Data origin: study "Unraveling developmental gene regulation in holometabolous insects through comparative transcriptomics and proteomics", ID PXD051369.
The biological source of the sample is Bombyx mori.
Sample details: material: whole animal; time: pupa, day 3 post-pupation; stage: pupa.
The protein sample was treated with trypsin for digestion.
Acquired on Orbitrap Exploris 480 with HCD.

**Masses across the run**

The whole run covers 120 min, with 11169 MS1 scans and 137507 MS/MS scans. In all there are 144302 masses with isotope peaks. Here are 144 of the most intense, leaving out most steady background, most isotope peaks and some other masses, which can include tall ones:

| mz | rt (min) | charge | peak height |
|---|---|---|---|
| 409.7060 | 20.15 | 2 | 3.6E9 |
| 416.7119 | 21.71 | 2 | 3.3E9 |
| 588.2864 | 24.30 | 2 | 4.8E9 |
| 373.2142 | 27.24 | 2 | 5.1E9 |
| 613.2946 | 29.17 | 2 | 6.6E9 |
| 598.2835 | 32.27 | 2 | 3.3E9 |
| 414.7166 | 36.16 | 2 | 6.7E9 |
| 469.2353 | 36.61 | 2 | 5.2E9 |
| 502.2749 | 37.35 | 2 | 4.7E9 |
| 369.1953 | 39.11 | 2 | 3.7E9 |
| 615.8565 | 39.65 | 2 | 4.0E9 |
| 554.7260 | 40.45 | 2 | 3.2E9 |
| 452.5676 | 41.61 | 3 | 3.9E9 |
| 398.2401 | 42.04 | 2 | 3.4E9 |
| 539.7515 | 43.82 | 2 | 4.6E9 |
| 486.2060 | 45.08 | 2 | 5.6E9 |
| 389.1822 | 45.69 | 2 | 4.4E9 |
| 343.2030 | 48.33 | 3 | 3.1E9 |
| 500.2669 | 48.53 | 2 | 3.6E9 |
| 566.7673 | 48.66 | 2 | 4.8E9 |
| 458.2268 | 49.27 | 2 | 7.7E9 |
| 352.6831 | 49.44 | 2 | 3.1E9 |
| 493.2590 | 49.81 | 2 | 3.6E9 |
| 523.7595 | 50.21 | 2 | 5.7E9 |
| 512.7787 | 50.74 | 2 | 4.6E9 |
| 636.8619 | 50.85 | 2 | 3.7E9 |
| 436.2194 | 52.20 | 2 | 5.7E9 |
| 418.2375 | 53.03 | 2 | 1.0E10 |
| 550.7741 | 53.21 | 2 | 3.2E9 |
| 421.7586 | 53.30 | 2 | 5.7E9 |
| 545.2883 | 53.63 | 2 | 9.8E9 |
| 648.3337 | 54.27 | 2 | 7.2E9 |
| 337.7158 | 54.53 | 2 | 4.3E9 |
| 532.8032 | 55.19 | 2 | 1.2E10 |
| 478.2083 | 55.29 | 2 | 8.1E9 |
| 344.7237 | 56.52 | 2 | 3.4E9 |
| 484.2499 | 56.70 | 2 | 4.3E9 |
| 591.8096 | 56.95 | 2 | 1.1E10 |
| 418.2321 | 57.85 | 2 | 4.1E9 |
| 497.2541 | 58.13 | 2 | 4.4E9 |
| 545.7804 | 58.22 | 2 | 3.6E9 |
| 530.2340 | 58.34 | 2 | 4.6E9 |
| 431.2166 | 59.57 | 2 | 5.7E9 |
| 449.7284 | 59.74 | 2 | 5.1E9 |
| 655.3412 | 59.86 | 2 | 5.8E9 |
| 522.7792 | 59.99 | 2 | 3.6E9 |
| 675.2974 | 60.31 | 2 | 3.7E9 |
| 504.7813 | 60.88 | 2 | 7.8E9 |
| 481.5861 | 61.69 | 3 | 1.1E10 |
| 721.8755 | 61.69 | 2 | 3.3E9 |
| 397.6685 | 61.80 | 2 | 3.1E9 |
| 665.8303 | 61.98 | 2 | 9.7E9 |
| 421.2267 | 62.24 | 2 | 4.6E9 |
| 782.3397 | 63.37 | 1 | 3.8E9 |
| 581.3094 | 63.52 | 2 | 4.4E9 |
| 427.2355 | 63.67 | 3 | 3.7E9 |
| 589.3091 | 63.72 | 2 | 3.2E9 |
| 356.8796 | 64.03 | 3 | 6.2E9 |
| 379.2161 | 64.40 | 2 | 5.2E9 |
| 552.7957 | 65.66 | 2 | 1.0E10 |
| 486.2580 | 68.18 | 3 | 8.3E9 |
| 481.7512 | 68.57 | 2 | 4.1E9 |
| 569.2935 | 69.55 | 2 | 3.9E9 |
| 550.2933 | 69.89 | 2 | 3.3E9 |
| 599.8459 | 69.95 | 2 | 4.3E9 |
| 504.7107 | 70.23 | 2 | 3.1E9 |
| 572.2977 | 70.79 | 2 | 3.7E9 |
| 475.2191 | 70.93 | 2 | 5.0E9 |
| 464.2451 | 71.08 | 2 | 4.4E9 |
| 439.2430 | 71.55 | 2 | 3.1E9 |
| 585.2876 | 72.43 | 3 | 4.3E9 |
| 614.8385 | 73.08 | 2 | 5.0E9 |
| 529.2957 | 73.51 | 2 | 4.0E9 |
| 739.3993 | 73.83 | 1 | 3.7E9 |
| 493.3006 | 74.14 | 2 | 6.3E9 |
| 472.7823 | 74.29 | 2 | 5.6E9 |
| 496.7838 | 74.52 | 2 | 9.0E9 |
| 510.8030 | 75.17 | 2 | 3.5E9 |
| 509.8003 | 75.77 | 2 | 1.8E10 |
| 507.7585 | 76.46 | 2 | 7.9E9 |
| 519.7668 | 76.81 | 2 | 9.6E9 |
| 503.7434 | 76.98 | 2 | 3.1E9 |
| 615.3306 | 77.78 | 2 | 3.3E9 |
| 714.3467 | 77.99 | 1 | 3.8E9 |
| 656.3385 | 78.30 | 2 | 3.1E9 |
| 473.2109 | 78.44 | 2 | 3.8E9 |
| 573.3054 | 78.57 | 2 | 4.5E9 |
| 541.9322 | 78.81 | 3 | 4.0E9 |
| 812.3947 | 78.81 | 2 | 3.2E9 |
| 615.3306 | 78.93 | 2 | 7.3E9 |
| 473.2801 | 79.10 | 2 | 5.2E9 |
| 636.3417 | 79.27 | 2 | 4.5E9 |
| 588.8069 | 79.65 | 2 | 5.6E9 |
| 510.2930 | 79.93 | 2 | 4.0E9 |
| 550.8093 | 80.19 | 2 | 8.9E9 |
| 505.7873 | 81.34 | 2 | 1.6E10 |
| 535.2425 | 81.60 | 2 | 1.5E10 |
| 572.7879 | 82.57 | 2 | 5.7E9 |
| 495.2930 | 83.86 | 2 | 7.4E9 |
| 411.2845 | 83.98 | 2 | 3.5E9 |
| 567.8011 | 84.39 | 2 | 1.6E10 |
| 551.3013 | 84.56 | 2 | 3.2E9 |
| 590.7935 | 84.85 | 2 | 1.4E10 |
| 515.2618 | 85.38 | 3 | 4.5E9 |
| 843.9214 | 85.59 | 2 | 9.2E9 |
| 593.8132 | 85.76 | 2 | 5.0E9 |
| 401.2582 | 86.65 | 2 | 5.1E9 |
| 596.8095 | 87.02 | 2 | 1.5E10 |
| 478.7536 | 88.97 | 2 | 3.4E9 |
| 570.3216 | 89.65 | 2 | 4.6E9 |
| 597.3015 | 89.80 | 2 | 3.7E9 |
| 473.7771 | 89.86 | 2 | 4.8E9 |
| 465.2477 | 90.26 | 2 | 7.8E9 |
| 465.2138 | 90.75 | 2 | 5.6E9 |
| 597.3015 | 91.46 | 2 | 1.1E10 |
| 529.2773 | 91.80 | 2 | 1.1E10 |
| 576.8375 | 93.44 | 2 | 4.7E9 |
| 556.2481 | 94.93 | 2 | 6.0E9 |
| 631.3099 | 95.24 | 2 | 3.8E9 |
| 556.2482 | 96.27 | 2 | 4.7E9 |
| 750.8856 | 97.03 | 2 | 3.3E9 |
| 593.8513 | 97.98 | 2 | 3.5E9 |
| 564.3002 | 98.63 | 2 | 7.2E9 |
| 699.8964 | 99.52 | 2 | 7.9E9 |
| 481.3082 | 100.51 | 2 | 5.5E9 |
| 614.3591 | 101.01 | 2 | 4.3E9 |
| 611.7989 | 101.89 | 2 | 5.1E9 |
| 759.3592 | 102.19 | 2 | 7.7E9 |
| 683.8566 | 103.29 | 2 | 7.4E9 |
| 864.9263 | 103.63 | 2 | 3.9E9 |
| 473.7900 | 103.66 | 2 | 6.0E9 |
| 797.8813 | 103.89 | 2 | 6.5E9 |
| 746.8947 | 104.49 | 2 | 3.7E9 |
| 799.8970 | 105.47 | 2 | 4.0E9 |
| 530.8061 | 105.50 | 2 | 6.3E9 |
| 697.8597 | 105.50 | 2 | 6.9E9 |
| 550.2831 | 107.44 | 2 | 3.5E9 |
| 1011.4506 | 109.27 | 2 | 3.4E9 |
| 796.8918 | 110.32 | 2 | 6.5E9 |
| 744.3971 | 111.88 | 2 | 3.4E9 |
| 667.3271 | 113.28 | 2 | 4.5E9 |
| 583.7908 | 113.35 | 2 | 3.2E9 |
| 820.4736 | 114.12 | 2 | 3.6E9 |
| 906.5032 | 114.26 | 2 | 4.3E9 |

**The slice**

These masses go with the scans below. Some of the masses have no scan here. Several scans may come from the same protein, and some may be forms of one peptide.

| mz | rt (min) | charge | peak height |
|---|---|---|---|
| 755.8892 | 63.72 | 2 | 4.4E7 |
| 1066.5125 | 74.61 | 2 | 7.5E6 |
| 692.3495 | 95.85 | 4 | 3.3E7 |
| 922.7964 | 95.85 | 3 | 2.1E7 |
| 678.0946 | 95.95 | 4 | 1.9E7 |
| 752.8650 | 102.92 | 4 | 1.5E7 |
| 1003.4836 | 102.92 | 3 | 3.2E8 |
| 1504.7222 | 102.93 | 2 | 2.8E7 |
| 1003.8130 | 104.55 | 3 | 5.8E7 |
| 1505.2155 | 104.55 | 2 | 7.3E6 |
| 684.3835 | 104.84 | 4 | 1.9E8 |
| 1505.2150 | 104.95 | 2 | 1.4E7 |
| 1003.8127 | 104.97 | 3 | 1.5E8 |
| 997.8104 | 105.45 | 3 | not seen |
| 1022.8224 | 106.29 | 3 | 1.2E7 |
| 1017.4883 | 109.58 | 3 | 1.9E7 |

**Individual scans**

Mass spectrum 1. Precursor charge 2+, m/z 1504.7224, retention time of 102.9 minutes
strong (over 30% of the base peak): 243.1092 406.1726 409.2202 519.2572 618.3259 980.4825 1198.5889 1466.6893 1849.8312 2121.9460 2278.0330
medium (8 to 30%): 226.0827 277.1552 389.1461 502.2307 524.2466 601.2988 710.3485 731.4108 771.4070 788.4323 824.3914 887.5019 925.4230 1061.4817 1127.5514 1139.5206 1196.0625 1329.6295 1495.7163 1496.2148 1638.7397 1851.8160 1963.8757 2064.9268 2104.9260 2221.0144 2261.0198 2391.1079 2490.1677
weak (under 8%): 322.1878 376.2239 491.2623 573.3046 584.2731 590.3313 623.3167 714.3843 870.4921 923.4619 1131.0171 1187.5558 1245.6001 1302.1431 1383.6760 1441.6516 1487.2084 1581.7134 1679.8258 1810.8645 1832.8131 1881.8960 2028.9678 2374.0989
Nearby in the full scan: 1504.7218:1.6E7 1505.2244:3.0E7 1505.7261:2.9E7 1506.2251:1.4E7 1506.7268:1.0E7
Marked peaks: 226.0827 = b2-17, 243.1092 = b2, 277.1552 = internal YL, 322.1878 = y2, 376.2239 = internal YLV, 389.1461 = b3-17, 406.1726 = b3, 409.2202 = y3, 491.2623 = a4, 502.2307 = b4-17, 519.2572 = b4, 524.2466 = y4, 590.3313 = a5, 601.2988 = b5-17, 618.3259 = b5, 623.3167 = y5, 710.3485 = y6, 714.3843 = b6-17, 731.4108 = b6, 771.4070 = b7-17, 788.4323 = b7, 824.3914 = y7, 887.5019 = b8, 923.4619 = y8, 925.4230 = y17^2, 980.4825 = y9, 1061.4817 = y20^2, 1127.5514 = y10, 1131.0171 = y22-17^2, 1139.5206 = y22^2, 1187.5558 = y23-17^2, 1196.0625 = y23^2, 1198.5889 = y11, 1245.6001 = y24^2, 1302.1431 = y25^2, 1329.6295 = y12, 1383.6760 = y26^2, 1466.6893 = y13, 1495.7163 = precursor-18^2, 1496.2148 = precursor-17^2, 1581.7134 = y14, 1638.7397 = y15, 1679.8258 = b16, 1810.8645 = b17, 1832.8131 = y17-17, 1849.8312 = y17, 1881.8960 = b18, 1963.8757 = y18, 2028.9678 = b19, 2064.9268 = y19, 2104.9260 = y20-17, 2121.9460 = y20, 2221.0144 = y21, 2261.0198 = y22-17, 2278.0330 = y22, 2374.0989 = y23-17, 2391.1079 = y23
Interpretation: NQYLVLGVGTNPNGDHMAFGVNSVDSFR [0.99]
Source protein: 30K protein 2 (101735447, E5EVW2)

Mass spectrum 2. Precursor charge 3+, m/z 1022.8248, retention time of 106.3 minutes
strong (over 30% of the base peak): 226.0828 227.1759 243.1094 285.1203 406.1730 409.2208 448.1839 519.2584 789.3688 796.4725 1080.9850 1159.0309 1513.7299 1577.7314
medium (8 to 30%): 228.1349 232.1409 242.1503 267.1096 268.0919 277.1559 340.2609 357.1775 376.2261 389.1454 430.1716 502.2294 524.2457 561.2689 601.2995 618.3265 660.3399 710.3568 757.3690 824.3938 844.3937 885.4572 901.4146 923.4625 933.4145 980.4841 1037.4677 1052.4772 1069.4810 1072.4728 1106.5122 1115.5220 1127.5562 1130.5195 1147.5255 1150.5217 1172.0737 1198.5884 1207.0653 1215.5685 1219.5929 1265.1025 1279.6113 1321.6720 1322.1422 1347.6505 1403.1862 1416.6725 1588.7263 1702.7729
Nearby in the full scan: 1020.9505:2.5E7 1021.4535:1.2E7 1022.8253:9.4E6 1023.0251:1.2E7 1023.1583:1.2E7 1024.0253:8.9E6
Marked peaks: none
Interpretation: unassigned

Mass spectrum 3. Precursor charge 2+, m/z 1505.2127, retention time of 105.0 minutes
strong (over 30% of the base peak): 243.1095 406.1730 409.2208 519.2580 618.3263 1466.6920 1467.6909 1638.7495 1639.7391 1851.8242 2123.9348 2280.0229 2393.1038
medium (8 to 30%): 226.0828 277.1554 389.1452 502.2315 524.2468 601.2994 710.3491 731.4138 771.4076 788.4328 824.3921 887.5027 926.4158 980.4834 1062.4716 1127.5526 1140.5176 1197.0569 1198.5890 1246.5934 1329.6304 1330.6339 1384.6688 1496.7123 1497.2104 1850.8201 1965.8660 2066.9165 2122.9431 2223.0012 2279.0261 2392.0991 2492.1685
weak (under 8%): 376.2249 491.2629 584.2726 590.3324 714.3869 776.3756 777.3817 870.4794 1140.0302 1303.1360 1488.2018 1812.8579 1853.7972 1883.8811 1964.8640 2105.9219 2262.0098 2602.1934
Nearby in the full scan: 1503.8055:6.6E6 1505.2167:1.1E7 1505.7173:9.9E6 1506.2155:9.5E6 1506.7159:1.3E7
Relative to scan 1, the neutral mass is about 0.98 Da heavier. The peaks in common include that scan's y6, y7, y9, y10, y11, y12, y13 and y15. Moved by the same mass: scan 1's y17 to 1850.8201, y18 to 1964.8640, y20 to 2122.9431, y22 to 2279.0261, y23 to 2392.0991.
Marked peaks: 226.0828 = b2-17, 243.1095 = b2, 277.1554 = internal YL, 376.2249 = internal YLV, 389.1452 = b3-17, 406.1730 = b3, 409.2208 = y3, 491.2629 = a4, 502.2315 = b4-17, 519.2580 = b4, 524.2468 = y4, 590.3324 = a5, 601.2994 = b5-17, 618.3263 = b5, 710.3491 = y6, 714.3869 = b6-17, 731.4138 = b6, 771.4076 = b7-17, 788.4328 = b7, 824.3921 = y7, 870.4794 = b8-17, 887.5027 = b8, 980.4834 = y9, 1127.5526 = y10, 1198.5890 = y11, 1329.6304 = y12, 1330.6339 = y12 isotope, 1466.6920 = y13, 1467.6909 = y13 isotope, 1496.7123 = precursor-17^2, 1497.2104 = precursor-17^2 isotope, 1638.7495 = y15, 1639.7391 = y15 isotope, 1850.8201 = y17, 1851.8242 = y17 isotope, 1964.8640 = y18, 1965.8660 = y18 isotope, 2105.9219 = y20-17, 2122.9431 = y20, 2262.0098 = y22-17, 2279.0261 = y22, 2392.0991 = y23
Interpretation: NQYLVLGVGTNPN(deam)GDHMAFGVNSVDSFR [0.95]
Source protein: 30K protein 2 (101735447, E5EVW2)

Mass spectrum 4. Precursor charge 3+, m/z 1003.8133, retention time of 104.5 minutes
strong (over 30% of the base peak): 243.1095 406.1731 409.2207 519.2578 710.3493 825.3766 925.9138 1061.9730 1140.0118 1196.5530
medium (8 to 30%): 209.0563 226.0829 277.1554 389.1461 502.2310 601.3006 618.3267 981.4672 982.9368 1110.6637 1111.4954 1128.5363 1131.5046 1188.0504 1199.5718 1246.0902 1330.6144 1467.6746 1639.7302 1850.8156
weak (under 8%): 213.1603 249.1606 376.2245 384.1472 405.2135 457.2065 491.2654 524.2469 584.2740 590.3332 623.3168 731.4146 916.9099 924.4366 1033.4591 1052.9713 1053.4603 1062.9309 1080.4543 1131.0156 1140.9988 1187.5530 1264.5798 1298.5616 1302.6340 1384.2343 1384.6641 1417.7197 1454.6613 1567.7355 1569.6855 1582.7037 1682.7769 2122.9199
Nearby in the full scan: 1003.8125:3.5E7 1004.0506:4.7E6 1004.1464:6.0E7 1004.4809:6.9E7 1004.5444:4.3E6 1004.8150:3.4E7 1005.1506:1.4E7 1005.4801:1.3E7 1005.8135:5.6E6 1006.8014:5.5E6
Same neutral mass as scan 3, in a different charge state and at about the same time. A modification may sit on another residue here, which would move the fragments between the two sites. Shared peaks include scan 3's b4, b5, b6, y3, y4, y6, y17 and y20.
Marked peaks: 213.1603 = internal LV, 226.0829 = b2-17, 243.1095 = b2, 249.1606 = internal YL-28, 277.1554 = internal YL, 376.2245 = internal YLV, 389.1461 = b3-17, 405.2135 = internal QYL, 406.1731 = b3, 409.2207 = y3, 491.2654 = a4, 502.2310 = b4-17, 519.2578 = b4, 524.2469 = y4, 590.3332 = a5, 601.3006 = b5-17, 618.3267 = b5, 623.3168 = y5, 710.3493 = y6, 731.4146 = b6, 825.3766 = y7, 916.9099 = y17-18^2, 924.4366 = y8, 925.9138 = y17^2, 981.4672 = y9, 982.9368 = y18^2, 1033.4591 = y19^2, 1052.9713 = y20-18^2, 1053.4603 = y20-17^2, 1061.9730 = y20^2, 1111.4954 = y21^2, 1128.5363 = y10, 1131.0156 = y22-18^2, 1131.5046 = y22-17^2, 1140.0118 = y22^2, 1187.5530 = y23-18^2, 1188.0504 = y23-17^2, 1196.5530 = y23^2, 1199.5718 = y11, 1246.0902 = y24^2, 1302.6340 = y25^2, 1330.6144 = y12, 1467.6746 = y13, 1582.7037 = y14, 1639.7302 = y15, 1850.8156 = y17, 2122.9199 = y20
Interpretation: NQYLVLGVGTNPNGDHMAFGVN(deam)SVDSFR [0.99]
Source protein: 30K protein 2 (101735447, E5EVW2)

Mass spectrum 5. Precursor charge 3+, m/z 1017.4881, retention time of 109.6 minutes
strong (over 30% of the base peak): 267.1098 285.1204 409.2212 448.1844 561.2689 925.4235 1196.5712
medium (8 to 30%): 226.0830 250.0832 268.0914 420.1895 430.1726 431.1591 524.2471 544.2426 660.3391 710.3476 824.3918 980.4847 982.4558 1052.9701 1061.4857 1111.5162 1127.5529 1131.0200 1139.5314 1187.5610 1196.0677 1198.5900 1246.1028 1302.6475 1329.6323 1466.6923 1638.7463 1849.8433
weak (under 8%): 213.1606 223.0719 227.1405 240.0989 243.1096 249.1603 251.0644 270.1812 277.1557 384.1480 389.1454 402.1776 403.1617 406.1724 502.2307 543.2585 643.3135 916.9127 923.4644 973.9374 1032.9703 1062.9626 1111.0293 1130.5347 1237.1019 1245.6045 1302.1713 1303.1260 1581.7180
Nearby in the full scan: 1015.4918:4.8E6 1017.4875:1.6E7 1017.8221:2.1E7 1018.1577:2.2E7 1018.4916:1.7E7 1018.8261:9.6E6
Against scan 1, the neutral mass is about 42.01 Da heavier. Recurring here: that scan's y14, y15, y17, y17^2, y20^2, y22^2, y23^2 and y24^2. Moved by the same mass: scan 1's b2 to 285.1204, b3 to 448.1844, b4 to 561.2689, b5 to 660.3391.
Marked peaks: 213.1606 = internal LV, 249.1603 = internal YL-28, 267.1098 = b2-18, 268.0914 = b2-17, 270.1812 = internal VLG, 277.1557 = internal YL, 285.1204 = b2, 409.2212 = y3, 420.1895 = a3, 430.1726 = b3-18, 431.1591 = b3-17, 448.1844 = b3, 524.2471 = y4, 543.2585 = b4-18, 544.2426 = b4-17, 561.2689 = b4, 643.3135 = b5-17, 660.3391 = b5, 710.3476 = y6, 824.3918 = y7, 916.9127 = y17-17^2, 923.4644 = y8, 925.4235 = y17^2, 973.9374 = y18-17^2, 980.4847 = y9, 1032.9703 = y19^2, 1052.9701 = y20-17^2, 1061.4857 = y20^2, 1127.5529 = y10, 1131.0200 = y22-17^2, 1139.5314 = y22^2, 1187.5610 = y23-17^2, 1196.0677 = y23^2, 1196.5712 = y23^2 isotope, 1198.5900 = y11, 1245.6045 = y24^2, 1246.1028 = y24^2 isotope, 1329.6323 = y12, 1466.6923 = y13, 1581.7180 = y14, 1638.7463 = y15, 1849.8433 = y17
Interpretation: (ac)-NQYLVLGVGTNPNGDHMAFGVNSVDSFR [0.60] / none of these [0.40]
Source protein: 30K protein 2 (101735447, E5EVW2), if the peptide is right

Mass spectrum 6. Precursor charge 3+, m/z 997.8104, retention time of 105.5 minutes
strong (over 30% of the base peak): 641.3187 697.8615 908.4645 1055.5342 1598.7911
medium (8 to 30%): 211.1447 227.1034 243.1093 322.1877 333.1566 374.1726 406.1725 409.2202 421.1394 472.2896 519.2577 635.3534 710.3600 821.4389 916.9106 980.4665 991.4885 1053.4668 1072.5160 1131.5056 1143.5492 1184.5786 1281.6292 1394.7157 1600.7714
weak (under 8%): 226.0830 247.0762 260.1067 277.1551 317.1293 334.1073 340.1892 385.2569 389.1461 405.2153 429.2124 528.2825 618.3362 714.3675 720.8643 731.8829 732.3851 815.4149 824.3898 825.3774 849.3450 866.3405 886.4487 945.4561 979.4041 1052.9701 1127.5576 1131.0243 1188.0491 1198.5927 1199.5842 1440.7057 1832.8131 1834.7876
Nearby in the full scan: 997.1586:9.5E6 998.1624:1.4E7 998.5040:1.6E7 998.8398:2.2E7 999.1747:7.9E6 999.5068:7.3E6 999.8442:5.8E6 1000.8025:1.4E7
Against scan 1, this peptide measures about 17.02 Da lighter. The peaks in common include that scan's b5, y2, y3, y6, y7, y9, y10 and y11. Moved by the same mass, divided by the ion's charge: scan 1's y17 to 1832.8131, y17^2 to 916.9106, y20^2 to 1052.9701, y22^2 to 1131.0243.
Marked peaks: 226.0830 = b2-17, 243.1093 = b2, 322.1877 = y2, 389.1461 = b3-17, 405.2153 = internal QYL, 406.1725 = b3, 409.2202 = y3, 519.2577 = b4, 618.3362 = b5, 710.3600 = y6, 824.3898 = y7, 916.9106 = y17^2, 980.4665 = y9, 1052.9701 = y20^2, 1053.4668 = y20^2 isotope, 1127.5576 = y10, 1131.0243 = y22^2, 1198.5927 = y11, 1832.8131 = y17
Interpretation: NQYLVLGVGTNPN(-nh3)GDHMAFGVNSVDSFR [0.65] / none of these [0.35]
Source protein: 30K protein 2 (101735447, E5EVW2), if the peptide is right

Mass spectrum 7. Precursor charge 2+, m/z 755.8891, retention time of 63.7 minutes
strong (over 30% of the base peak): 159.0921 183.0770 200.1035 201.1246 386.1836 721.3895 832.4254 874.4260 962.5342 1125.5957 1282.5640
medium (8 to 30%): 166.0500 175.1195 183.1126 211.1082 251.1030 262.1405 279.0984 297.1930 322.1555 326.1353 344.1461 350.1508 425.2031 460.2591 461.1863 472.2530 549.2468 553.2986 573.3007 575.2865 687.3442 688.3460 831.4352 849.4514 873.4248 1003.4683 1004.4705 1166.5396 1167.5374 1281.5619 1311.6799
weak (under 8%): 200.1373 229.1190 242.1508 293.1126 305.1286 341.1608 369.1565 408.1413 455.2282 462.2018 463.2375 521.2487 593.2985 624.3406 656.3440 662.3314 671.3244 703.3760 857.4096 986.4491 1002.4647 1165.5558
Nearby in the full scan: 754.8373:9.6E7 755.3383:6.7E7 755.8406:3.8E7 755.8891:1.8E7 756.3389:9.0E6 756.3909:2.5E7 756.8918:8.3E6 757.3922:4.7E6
Marked peaks: 159.0921 = immonium W, 183.0770 = b2-17, 200.1035 = b2, 242.1508 = internal LQ, 251.1030 = internal YD-28, 262.1405 = y2, 279.0984 = internal YD, 297.1930 = internal PAK, 322.1555 = internal WY-28, 350.1508 = internal WY, 369.1565 = b3-17, 386.1836 = b3, 425.2031 = y3, 460.2591 = internal PAKY, 463.2375 = internal WYL, 521.2487 = a4, 549.2468 = b4, 553.2986 = y4, 575.2865 = internal PAKYD, 624.3406 = y5, 656.3440 = y10^2, 662.3314 = b5, 703.3760 = y6-18, 721.3895 = y6, 831.4352 = y7-18, 832.4254 = y7-17, 849.4514 = y7, 962.5342 = y8, 1125.5957 = y9, 1311.6799 = y10
Interpretation: AQWYLQPAKYDK [0.99]
Source protein: 30K protein 2 (101735447, E5EVW2)

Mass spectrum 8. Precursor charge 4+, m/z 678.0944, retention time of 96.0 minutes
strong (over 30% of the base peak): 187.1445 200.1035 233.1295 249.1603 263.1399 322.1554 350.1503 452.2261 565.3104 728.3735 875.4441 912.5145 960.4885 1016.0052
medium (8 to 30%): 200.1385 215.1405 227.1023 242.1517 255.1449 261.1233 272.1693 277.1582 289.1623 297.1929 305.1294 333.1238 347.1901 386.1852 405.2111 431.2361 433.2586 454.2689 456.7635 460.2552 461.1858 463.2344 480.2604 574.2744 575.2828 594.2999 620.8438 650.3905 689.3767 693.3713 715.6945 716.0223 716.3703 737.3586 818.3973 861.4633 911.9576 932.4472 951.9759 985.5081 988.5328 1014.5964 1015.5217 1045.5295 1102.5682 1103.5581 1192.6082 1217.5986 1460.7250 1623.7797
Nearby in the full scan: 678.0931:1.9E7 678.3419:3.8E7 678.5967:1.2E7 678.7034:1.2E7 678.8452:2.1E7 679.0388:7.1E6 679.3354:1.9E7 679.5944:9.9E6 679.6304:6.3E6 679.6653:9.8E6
Compared with scan 7, the neutral mass is about 1198.58 Da heavier. The peaks in common include that scan's b2 and b3. Shifted by that mass: scan 7's y2 to 1460.7250 (y11 here), y3 to 1623.7797 (y12 here).
Marked peaks: 200.1035 = b2, 200.1385 = internal AK, 242.1517 = internal LQ, 289.1623 = y2, 297.1929 = internal PAK, 322.1554 = internal WY-28, 350.1503 = internal WY, 386.1852 = b3, 405.2111 = internal YLQ, 452.2261 = y3, 460.2552 = internal PAKY, 463.2344 = internal WYL, 565.3104 = y4, 575.2828 = internal PAKYD, 715.6945 = b17^3, 716.0223 = b17^3 isotope, 728.3735 = y5, 875.4441 = y6, 911.9576 = y14^2, 951.9759 = y15-17^2, 960.4885 = y15^2, 988.5328 = y7, 1015.5217 = y16-18^2, 1016.0052 = y16-17^2, 1102.5682 = y8, 1217.5986 = y9, 1460.7250 = y11, 1623.7797 = y12
Interpretation: AQWYLQPAKYDKDNLFYIYNR [0.99]
Source protein: 30K protein 2 (101735447, E5EVW2)

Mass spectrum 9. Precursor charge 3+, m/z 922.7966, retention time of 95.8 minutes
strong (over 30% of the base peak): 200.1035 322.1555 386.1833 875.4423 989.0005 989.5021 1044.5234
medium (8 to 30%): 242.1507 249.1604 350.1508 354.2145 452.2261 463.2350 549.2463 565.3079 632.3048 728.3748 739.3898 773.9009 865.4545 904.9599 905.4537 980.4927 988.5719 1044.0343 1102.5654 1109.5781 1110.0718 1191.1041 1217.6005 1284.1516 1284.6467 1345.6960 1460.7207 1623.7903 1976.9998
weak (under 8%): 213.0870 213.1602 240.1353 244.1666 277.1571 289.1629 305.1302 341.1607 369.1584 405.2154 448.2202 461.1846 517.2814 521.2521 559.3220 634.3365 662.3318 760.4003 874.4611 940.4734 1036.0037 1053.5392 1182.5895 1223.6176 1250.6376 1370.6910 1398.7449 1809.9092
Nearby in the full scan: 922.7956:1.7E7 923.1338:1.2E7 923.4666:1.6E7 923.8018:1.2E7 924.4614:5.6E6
Compared with scan 8, this peptide measures about 57.02 Da heavier. Shared peaks include that scan's y3, y4, y5, y6, y8, y9, y11 and y12. Shifted by that mass, divided by the ion's charge: that scan's y14^2 to 940.4734, y15^2 to 989.0005.
Marked peaks: 200.1035 = b2, 242.1507 = internal LQ, 249.1604 = internal YL-28, 277.1571 = internal YL, 289.1629 = y2, 322.1555 = internal WY-28, 350.1508 = internal WY, 354.2145 = internal PAK(cam), 369.1584 = b3-17, 386.1833 = b3, 405.2154 = internal YLQ, 452.2261 = y3, 463.2350 = internal WYL, 517.2814 = internal PAK(cam)Y, 521.2521 = a4, 549.2463 = b4, 565.3079 = y4, 632.3048 = internal PAK(cam)YD, 634.3365 = a5, 662.3318 = b5, 728.3748 = y5, 760.4003 = internal PAK(cam)YDK, 875.4423 = y6, 904.9599 = y13^2, 905.4537 = y13^2 isotope, 940.4734 = y14^2, 980.4927 = y15-17^2, 989.0005 = y15^2, 989.5021 = y15^2 isotope, 1044.5234 = y16-17^2, 1102.5654 = y8, 1109.5781 = y17^2, 1110.0718 = y17^2 isotope, 1182.5895 = y18-17^2, 1191.1041 = y18^2, 1217.6005 = y9, 1284.1516 = y19^2, 1284.6467 = y19^2 isotope, 1345.6960 = y10, 1460.7207 = y11, 1623.7903 = y12, 1976.9998 = y15
Interpretation: AQWYLQPAK(cam)YDKDNLFYIYNR [0.90]
Source protein: 30K protein 2 (101735447, E5EVW2)

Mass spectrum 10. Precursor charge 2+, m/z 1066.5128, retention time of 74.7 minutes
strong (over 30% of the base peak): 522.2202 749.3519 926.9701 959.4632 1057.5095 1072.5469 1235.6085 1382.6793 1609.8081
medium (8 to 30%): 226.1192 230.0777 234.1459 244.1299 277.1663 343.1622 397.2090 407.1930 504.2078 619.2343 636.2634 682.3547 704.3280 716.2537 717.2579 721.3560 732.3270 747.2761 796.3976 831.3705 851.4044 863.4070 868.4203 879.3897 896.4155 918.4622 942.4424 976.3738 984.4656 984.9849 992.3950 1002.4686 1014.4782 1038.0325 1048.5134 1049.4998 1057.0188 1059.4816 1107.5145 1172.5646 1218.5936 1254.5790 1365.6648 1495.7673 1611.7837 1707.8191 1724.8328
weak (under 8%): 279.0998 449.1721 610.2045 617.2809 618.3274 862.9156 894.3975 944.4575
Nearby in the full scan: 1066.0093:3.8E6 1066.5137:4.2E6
Marked peaks: 230.0777 = internal DN, 234.1459 = y2, 244.1299 = internal DK, 279.0998 = b2, 343.1622 = internal DNL, 397.2090 = y3, 407.1930 = b3, 504.2078 = b4-18, 522.2202 = b4, 619.2343 = b5-17, 636.2634 = b5, 682.3547 = y5, 721.3560 = a6, 732.3270 = b6-17, 749.3519 = b6, 796.3976 = y6, 862.9156 = y13^2, 868.4203 = a7, 879.3897 = b7-17, 896.4155 = b7, 918.4622 = y14-17^2, 926.9701 = y14^2, 942.4424 = y7-17, 959.4632 = y7, 1057.0188 = precursor-18^2, 1057.5095 = precursor-17^2, 1059.4816 = b8, 1072.5469 = y8, 1172.5646 = b9, 1218.5936 = y9-17, 1235.6085 = y9, 1365.6648 = y10-17, 1382.6793 = y10, 1495.7673 = y11, 1609.8081 = y12, 1707.8191 = y13-17, 1724.8328 = y13
Interpretation: YDKDNLFYIYNREYSK via the M+1 peak [0.99]
Source protein: 30K protein 2 (101735447, E5EVW2)

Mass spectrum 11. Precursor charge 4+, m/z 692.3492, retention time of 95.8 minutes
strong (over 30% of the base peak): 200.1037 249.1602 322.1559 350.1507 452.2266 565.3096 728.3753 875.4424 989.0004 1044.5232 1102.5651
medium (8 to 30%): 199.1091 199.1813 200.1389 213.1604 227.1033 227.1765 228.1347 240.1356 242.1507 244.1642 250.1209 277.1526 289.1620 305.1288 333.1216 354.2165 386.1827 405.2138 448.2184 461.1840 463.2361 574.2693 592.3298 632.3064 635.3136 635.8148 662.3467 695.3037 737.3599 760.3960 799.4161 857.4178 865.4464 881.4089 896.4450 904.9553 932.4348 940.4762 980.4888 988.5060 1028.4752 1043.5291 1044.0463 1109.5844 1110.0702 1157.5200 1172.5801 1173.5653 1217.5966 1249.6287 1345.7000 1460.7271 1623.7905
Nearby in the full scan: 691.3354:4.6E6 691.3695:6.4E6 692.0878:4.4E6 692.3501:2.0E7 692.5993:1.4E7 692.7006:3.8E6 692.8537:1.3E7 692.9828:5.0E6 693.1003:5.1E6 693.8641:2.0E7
Same neutral mass as scan 9, at another charge and at about the same time. Shared peaks include that scan's y9, y10, y11, y12, y13^2, y14^2, y15^2 and y17^2.
Marked peaks: 200.1037 = b2, 200.1389 = internal NL-28, 228.1347 = internal NL, 242.1507 = internal LQ, 289.1620 = y2, 322.1559 = internal WY-28, 350.1507 = internal WY, 354.2165 = internal PAK(cam), 386.1827 = b3, 405.2138 = internal YLQ, 452.2266 = y3, 463.2361 = internal WYL, 565.3096 = y4, 632.3064 = internal PAK(cam)YD, 728.3753 = y5, 760.3960 = internal PAK(cam)YDK, 875.4424 = y6, 881.4089 = b14-17^2, 896.4450 = y13-17^2, 904.9553 = y13^2, 940.4762 = y14^2, 980.4888 = y15-17^2, 989.0004 = y15^2, 1044.5232 = y16-17^2, 1102.5651 = y8, 1109.5844 = y17^2, 1217.5966 = y9, 1345.7000 = y10, 1460.7271 = y11, 1623.7905 = y12
Interpretation: AQWYLQPAK(cam)YDKDNLFYIYNR [0.85] / none of these [0.15]
Source protein: 30K protein 2 (101735447, E5EVW2)

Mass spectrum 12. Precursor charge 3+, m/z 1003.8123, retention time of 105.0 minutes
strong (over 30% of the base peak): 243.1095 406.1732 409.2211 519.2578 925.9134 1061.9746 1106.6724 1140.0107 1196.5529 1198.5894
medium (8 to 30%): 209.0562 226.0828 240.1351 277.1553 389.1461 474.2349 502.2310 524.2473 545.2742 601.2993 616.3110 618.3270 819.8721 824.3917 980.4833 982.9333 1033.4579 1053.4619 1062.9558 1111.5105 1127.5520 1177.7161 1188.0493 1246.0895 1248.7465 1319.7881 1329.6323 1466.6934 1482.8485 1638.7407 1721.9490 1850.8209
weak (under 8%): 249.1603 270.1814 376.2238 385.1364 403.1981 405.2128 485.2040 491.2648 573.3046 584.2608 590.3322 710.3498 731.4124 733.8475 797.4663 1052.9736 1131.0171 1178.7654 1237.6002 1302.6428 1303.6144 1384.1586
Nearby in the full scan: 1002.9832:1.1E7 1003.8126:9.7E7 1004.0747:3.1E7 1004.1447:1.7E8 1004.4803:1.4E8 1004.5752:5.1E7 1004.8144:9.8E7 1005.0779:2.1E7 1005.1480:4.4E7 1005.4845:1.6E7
The same precursor as scan 4 and at about the same time. A modification may sit on another residue here, which would move the fragments between the two sites. The peaks in common include scan 4's y18^2, y19^2, y20^2, y21^2, y22^2, y23^2, y24^2 and y25^2.
Marked peaks: 226.0828 = b2-17, 243.1095 = b2, 249.1603 = internal YL-28, 270.1814 = internal VLG, 277.1553 = internal YL, 376.2238 = internal YLV, 385.1364 = internal PN(deam)GD, 389.1461 = b3-17, 405.2128 = internal QYL, 406.1732 = b3, 409.2211 = y3, 491.2648 = a4, 502.2310 = b4-17, 519.2578 = b4, 524.2473 = y4, 590.3322 = a5, 601.2993 = b5-17, 618.3270 = b5, 710.3498 = y6, 731.4124 = b6, 733.8475 = y13^2, 819.8721 = y15^2, 824.3917 = y7, 925.9134 = y17^2, 980.4833 = y9, 982.9333 = y18^2, 1033.4579 = y19^2, 1052.9736 = y20-18^2, 1053.4619 = y20-17^2, 1061.9746 = y20^2, 1111.5105 = y21^2, 1127.5520 = y10, 1131.0171 = y22-18^2, 1140.0107 = y22^2, 1188.0493 = y23-17^2, 1196.5529 = y23^2, 1198.5894 = y11, 1246.0895 = y24^2, 1302.6428 = y25^2, 1329.6323 = y12, 1384.1586 = y26^2, 1466.6934 = y13, 1638.7407 = y15, 1850.8209 = y17
Interpretation: NQYLVLGVGTNPN(deam)GDHMAFGVNSVDSFR [0.98]
Source protein: 30K protein 2 (101735447, E5EVW2)

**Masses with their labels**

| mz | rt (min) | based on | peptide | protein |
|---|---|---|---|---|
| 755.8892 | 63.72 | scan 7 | AQWYLQPAKYDK | 30K protein 2 (E5EVW2) |
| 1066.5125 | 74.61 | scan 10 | YDKDNLFYIYNREYSK via the M+1 peak | 30K protein 2 (E5EVW2) |
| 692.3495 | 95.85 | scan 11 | AQWYLQPAK(cam)YDKDNLFYIYNR | 30K protein 2 (E5EVW2) |
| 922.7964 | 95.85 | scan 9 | AQWYLQPAK(cam)YDKDNLFYIYNR | 30K protein 2 (E5EVW2) |
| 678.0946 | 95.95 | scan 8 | AQWYLQPAKYDKDNLFYIYNR | 30K protein 2 (E5EVW2) |
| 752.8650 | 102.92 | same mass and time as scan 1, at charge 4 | NQYLVLGVGTNPNGDHMAFGVNSVDSFR | 30K protein 2 (E5EVW2) |
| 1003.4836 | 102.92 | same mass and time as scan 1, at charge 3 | NQYLVLGVGTNPNGDHMAFGVNSVDSFR | 30K protein 2 (E5EVW2) |
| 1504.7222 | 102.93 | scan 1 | NQYLVLGVGTNPNGDHMAFGVNSVDSFR | 30K protein 2 (E5EVW2) |
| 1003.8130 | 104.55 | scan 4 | NQYLVLGVGTNPNGDHMAFGVN(deam)SVDSFR | 30K protein 2 (E5EVW2) |
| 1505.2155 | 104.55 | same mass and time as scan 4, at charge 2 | NQYLVLGVGTNPNGDHMAFGVN(deam)SVDSFR | 30K protein 2 (E5EVW2) |
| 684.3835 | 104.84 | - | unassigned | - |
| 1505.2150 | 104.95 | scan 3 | NQYLVLGVGTNPN(deam)GDHMAFGVNSVDSFR | 30K protein 2 (E5EVW2) |
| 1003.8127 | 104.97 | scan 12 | NQYLVLGVGTNPN(deam)GDHMAFGVNSVDSFR | 30K protein 2 (E5EVW2) |
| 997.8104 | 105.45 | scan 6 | NQYLVLGVGTNPN(-nh3)GDHMAFGVNSVDSFR (uncertain) | 30K protein 2 (E5EVW2), if the peptide is right |
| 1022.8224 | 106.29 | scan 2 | unassigned | - |
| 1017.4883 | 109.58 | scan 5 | (ac)-NQYLVLGVGTNPNGDHMAFGVNSVDSFR (uncertain) | 30K protein 2 (E5EVW2), if the peptide is right |

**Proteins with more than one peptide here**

- Scans 1, 3, 4, 7, 8, 9, 10, 11 and 12: 4 peptides of 30K protein 2 (101735447, E5EVW2). These scans cover residues 167-219 of its 256 residues. Scans 5 and 6 may belong here too.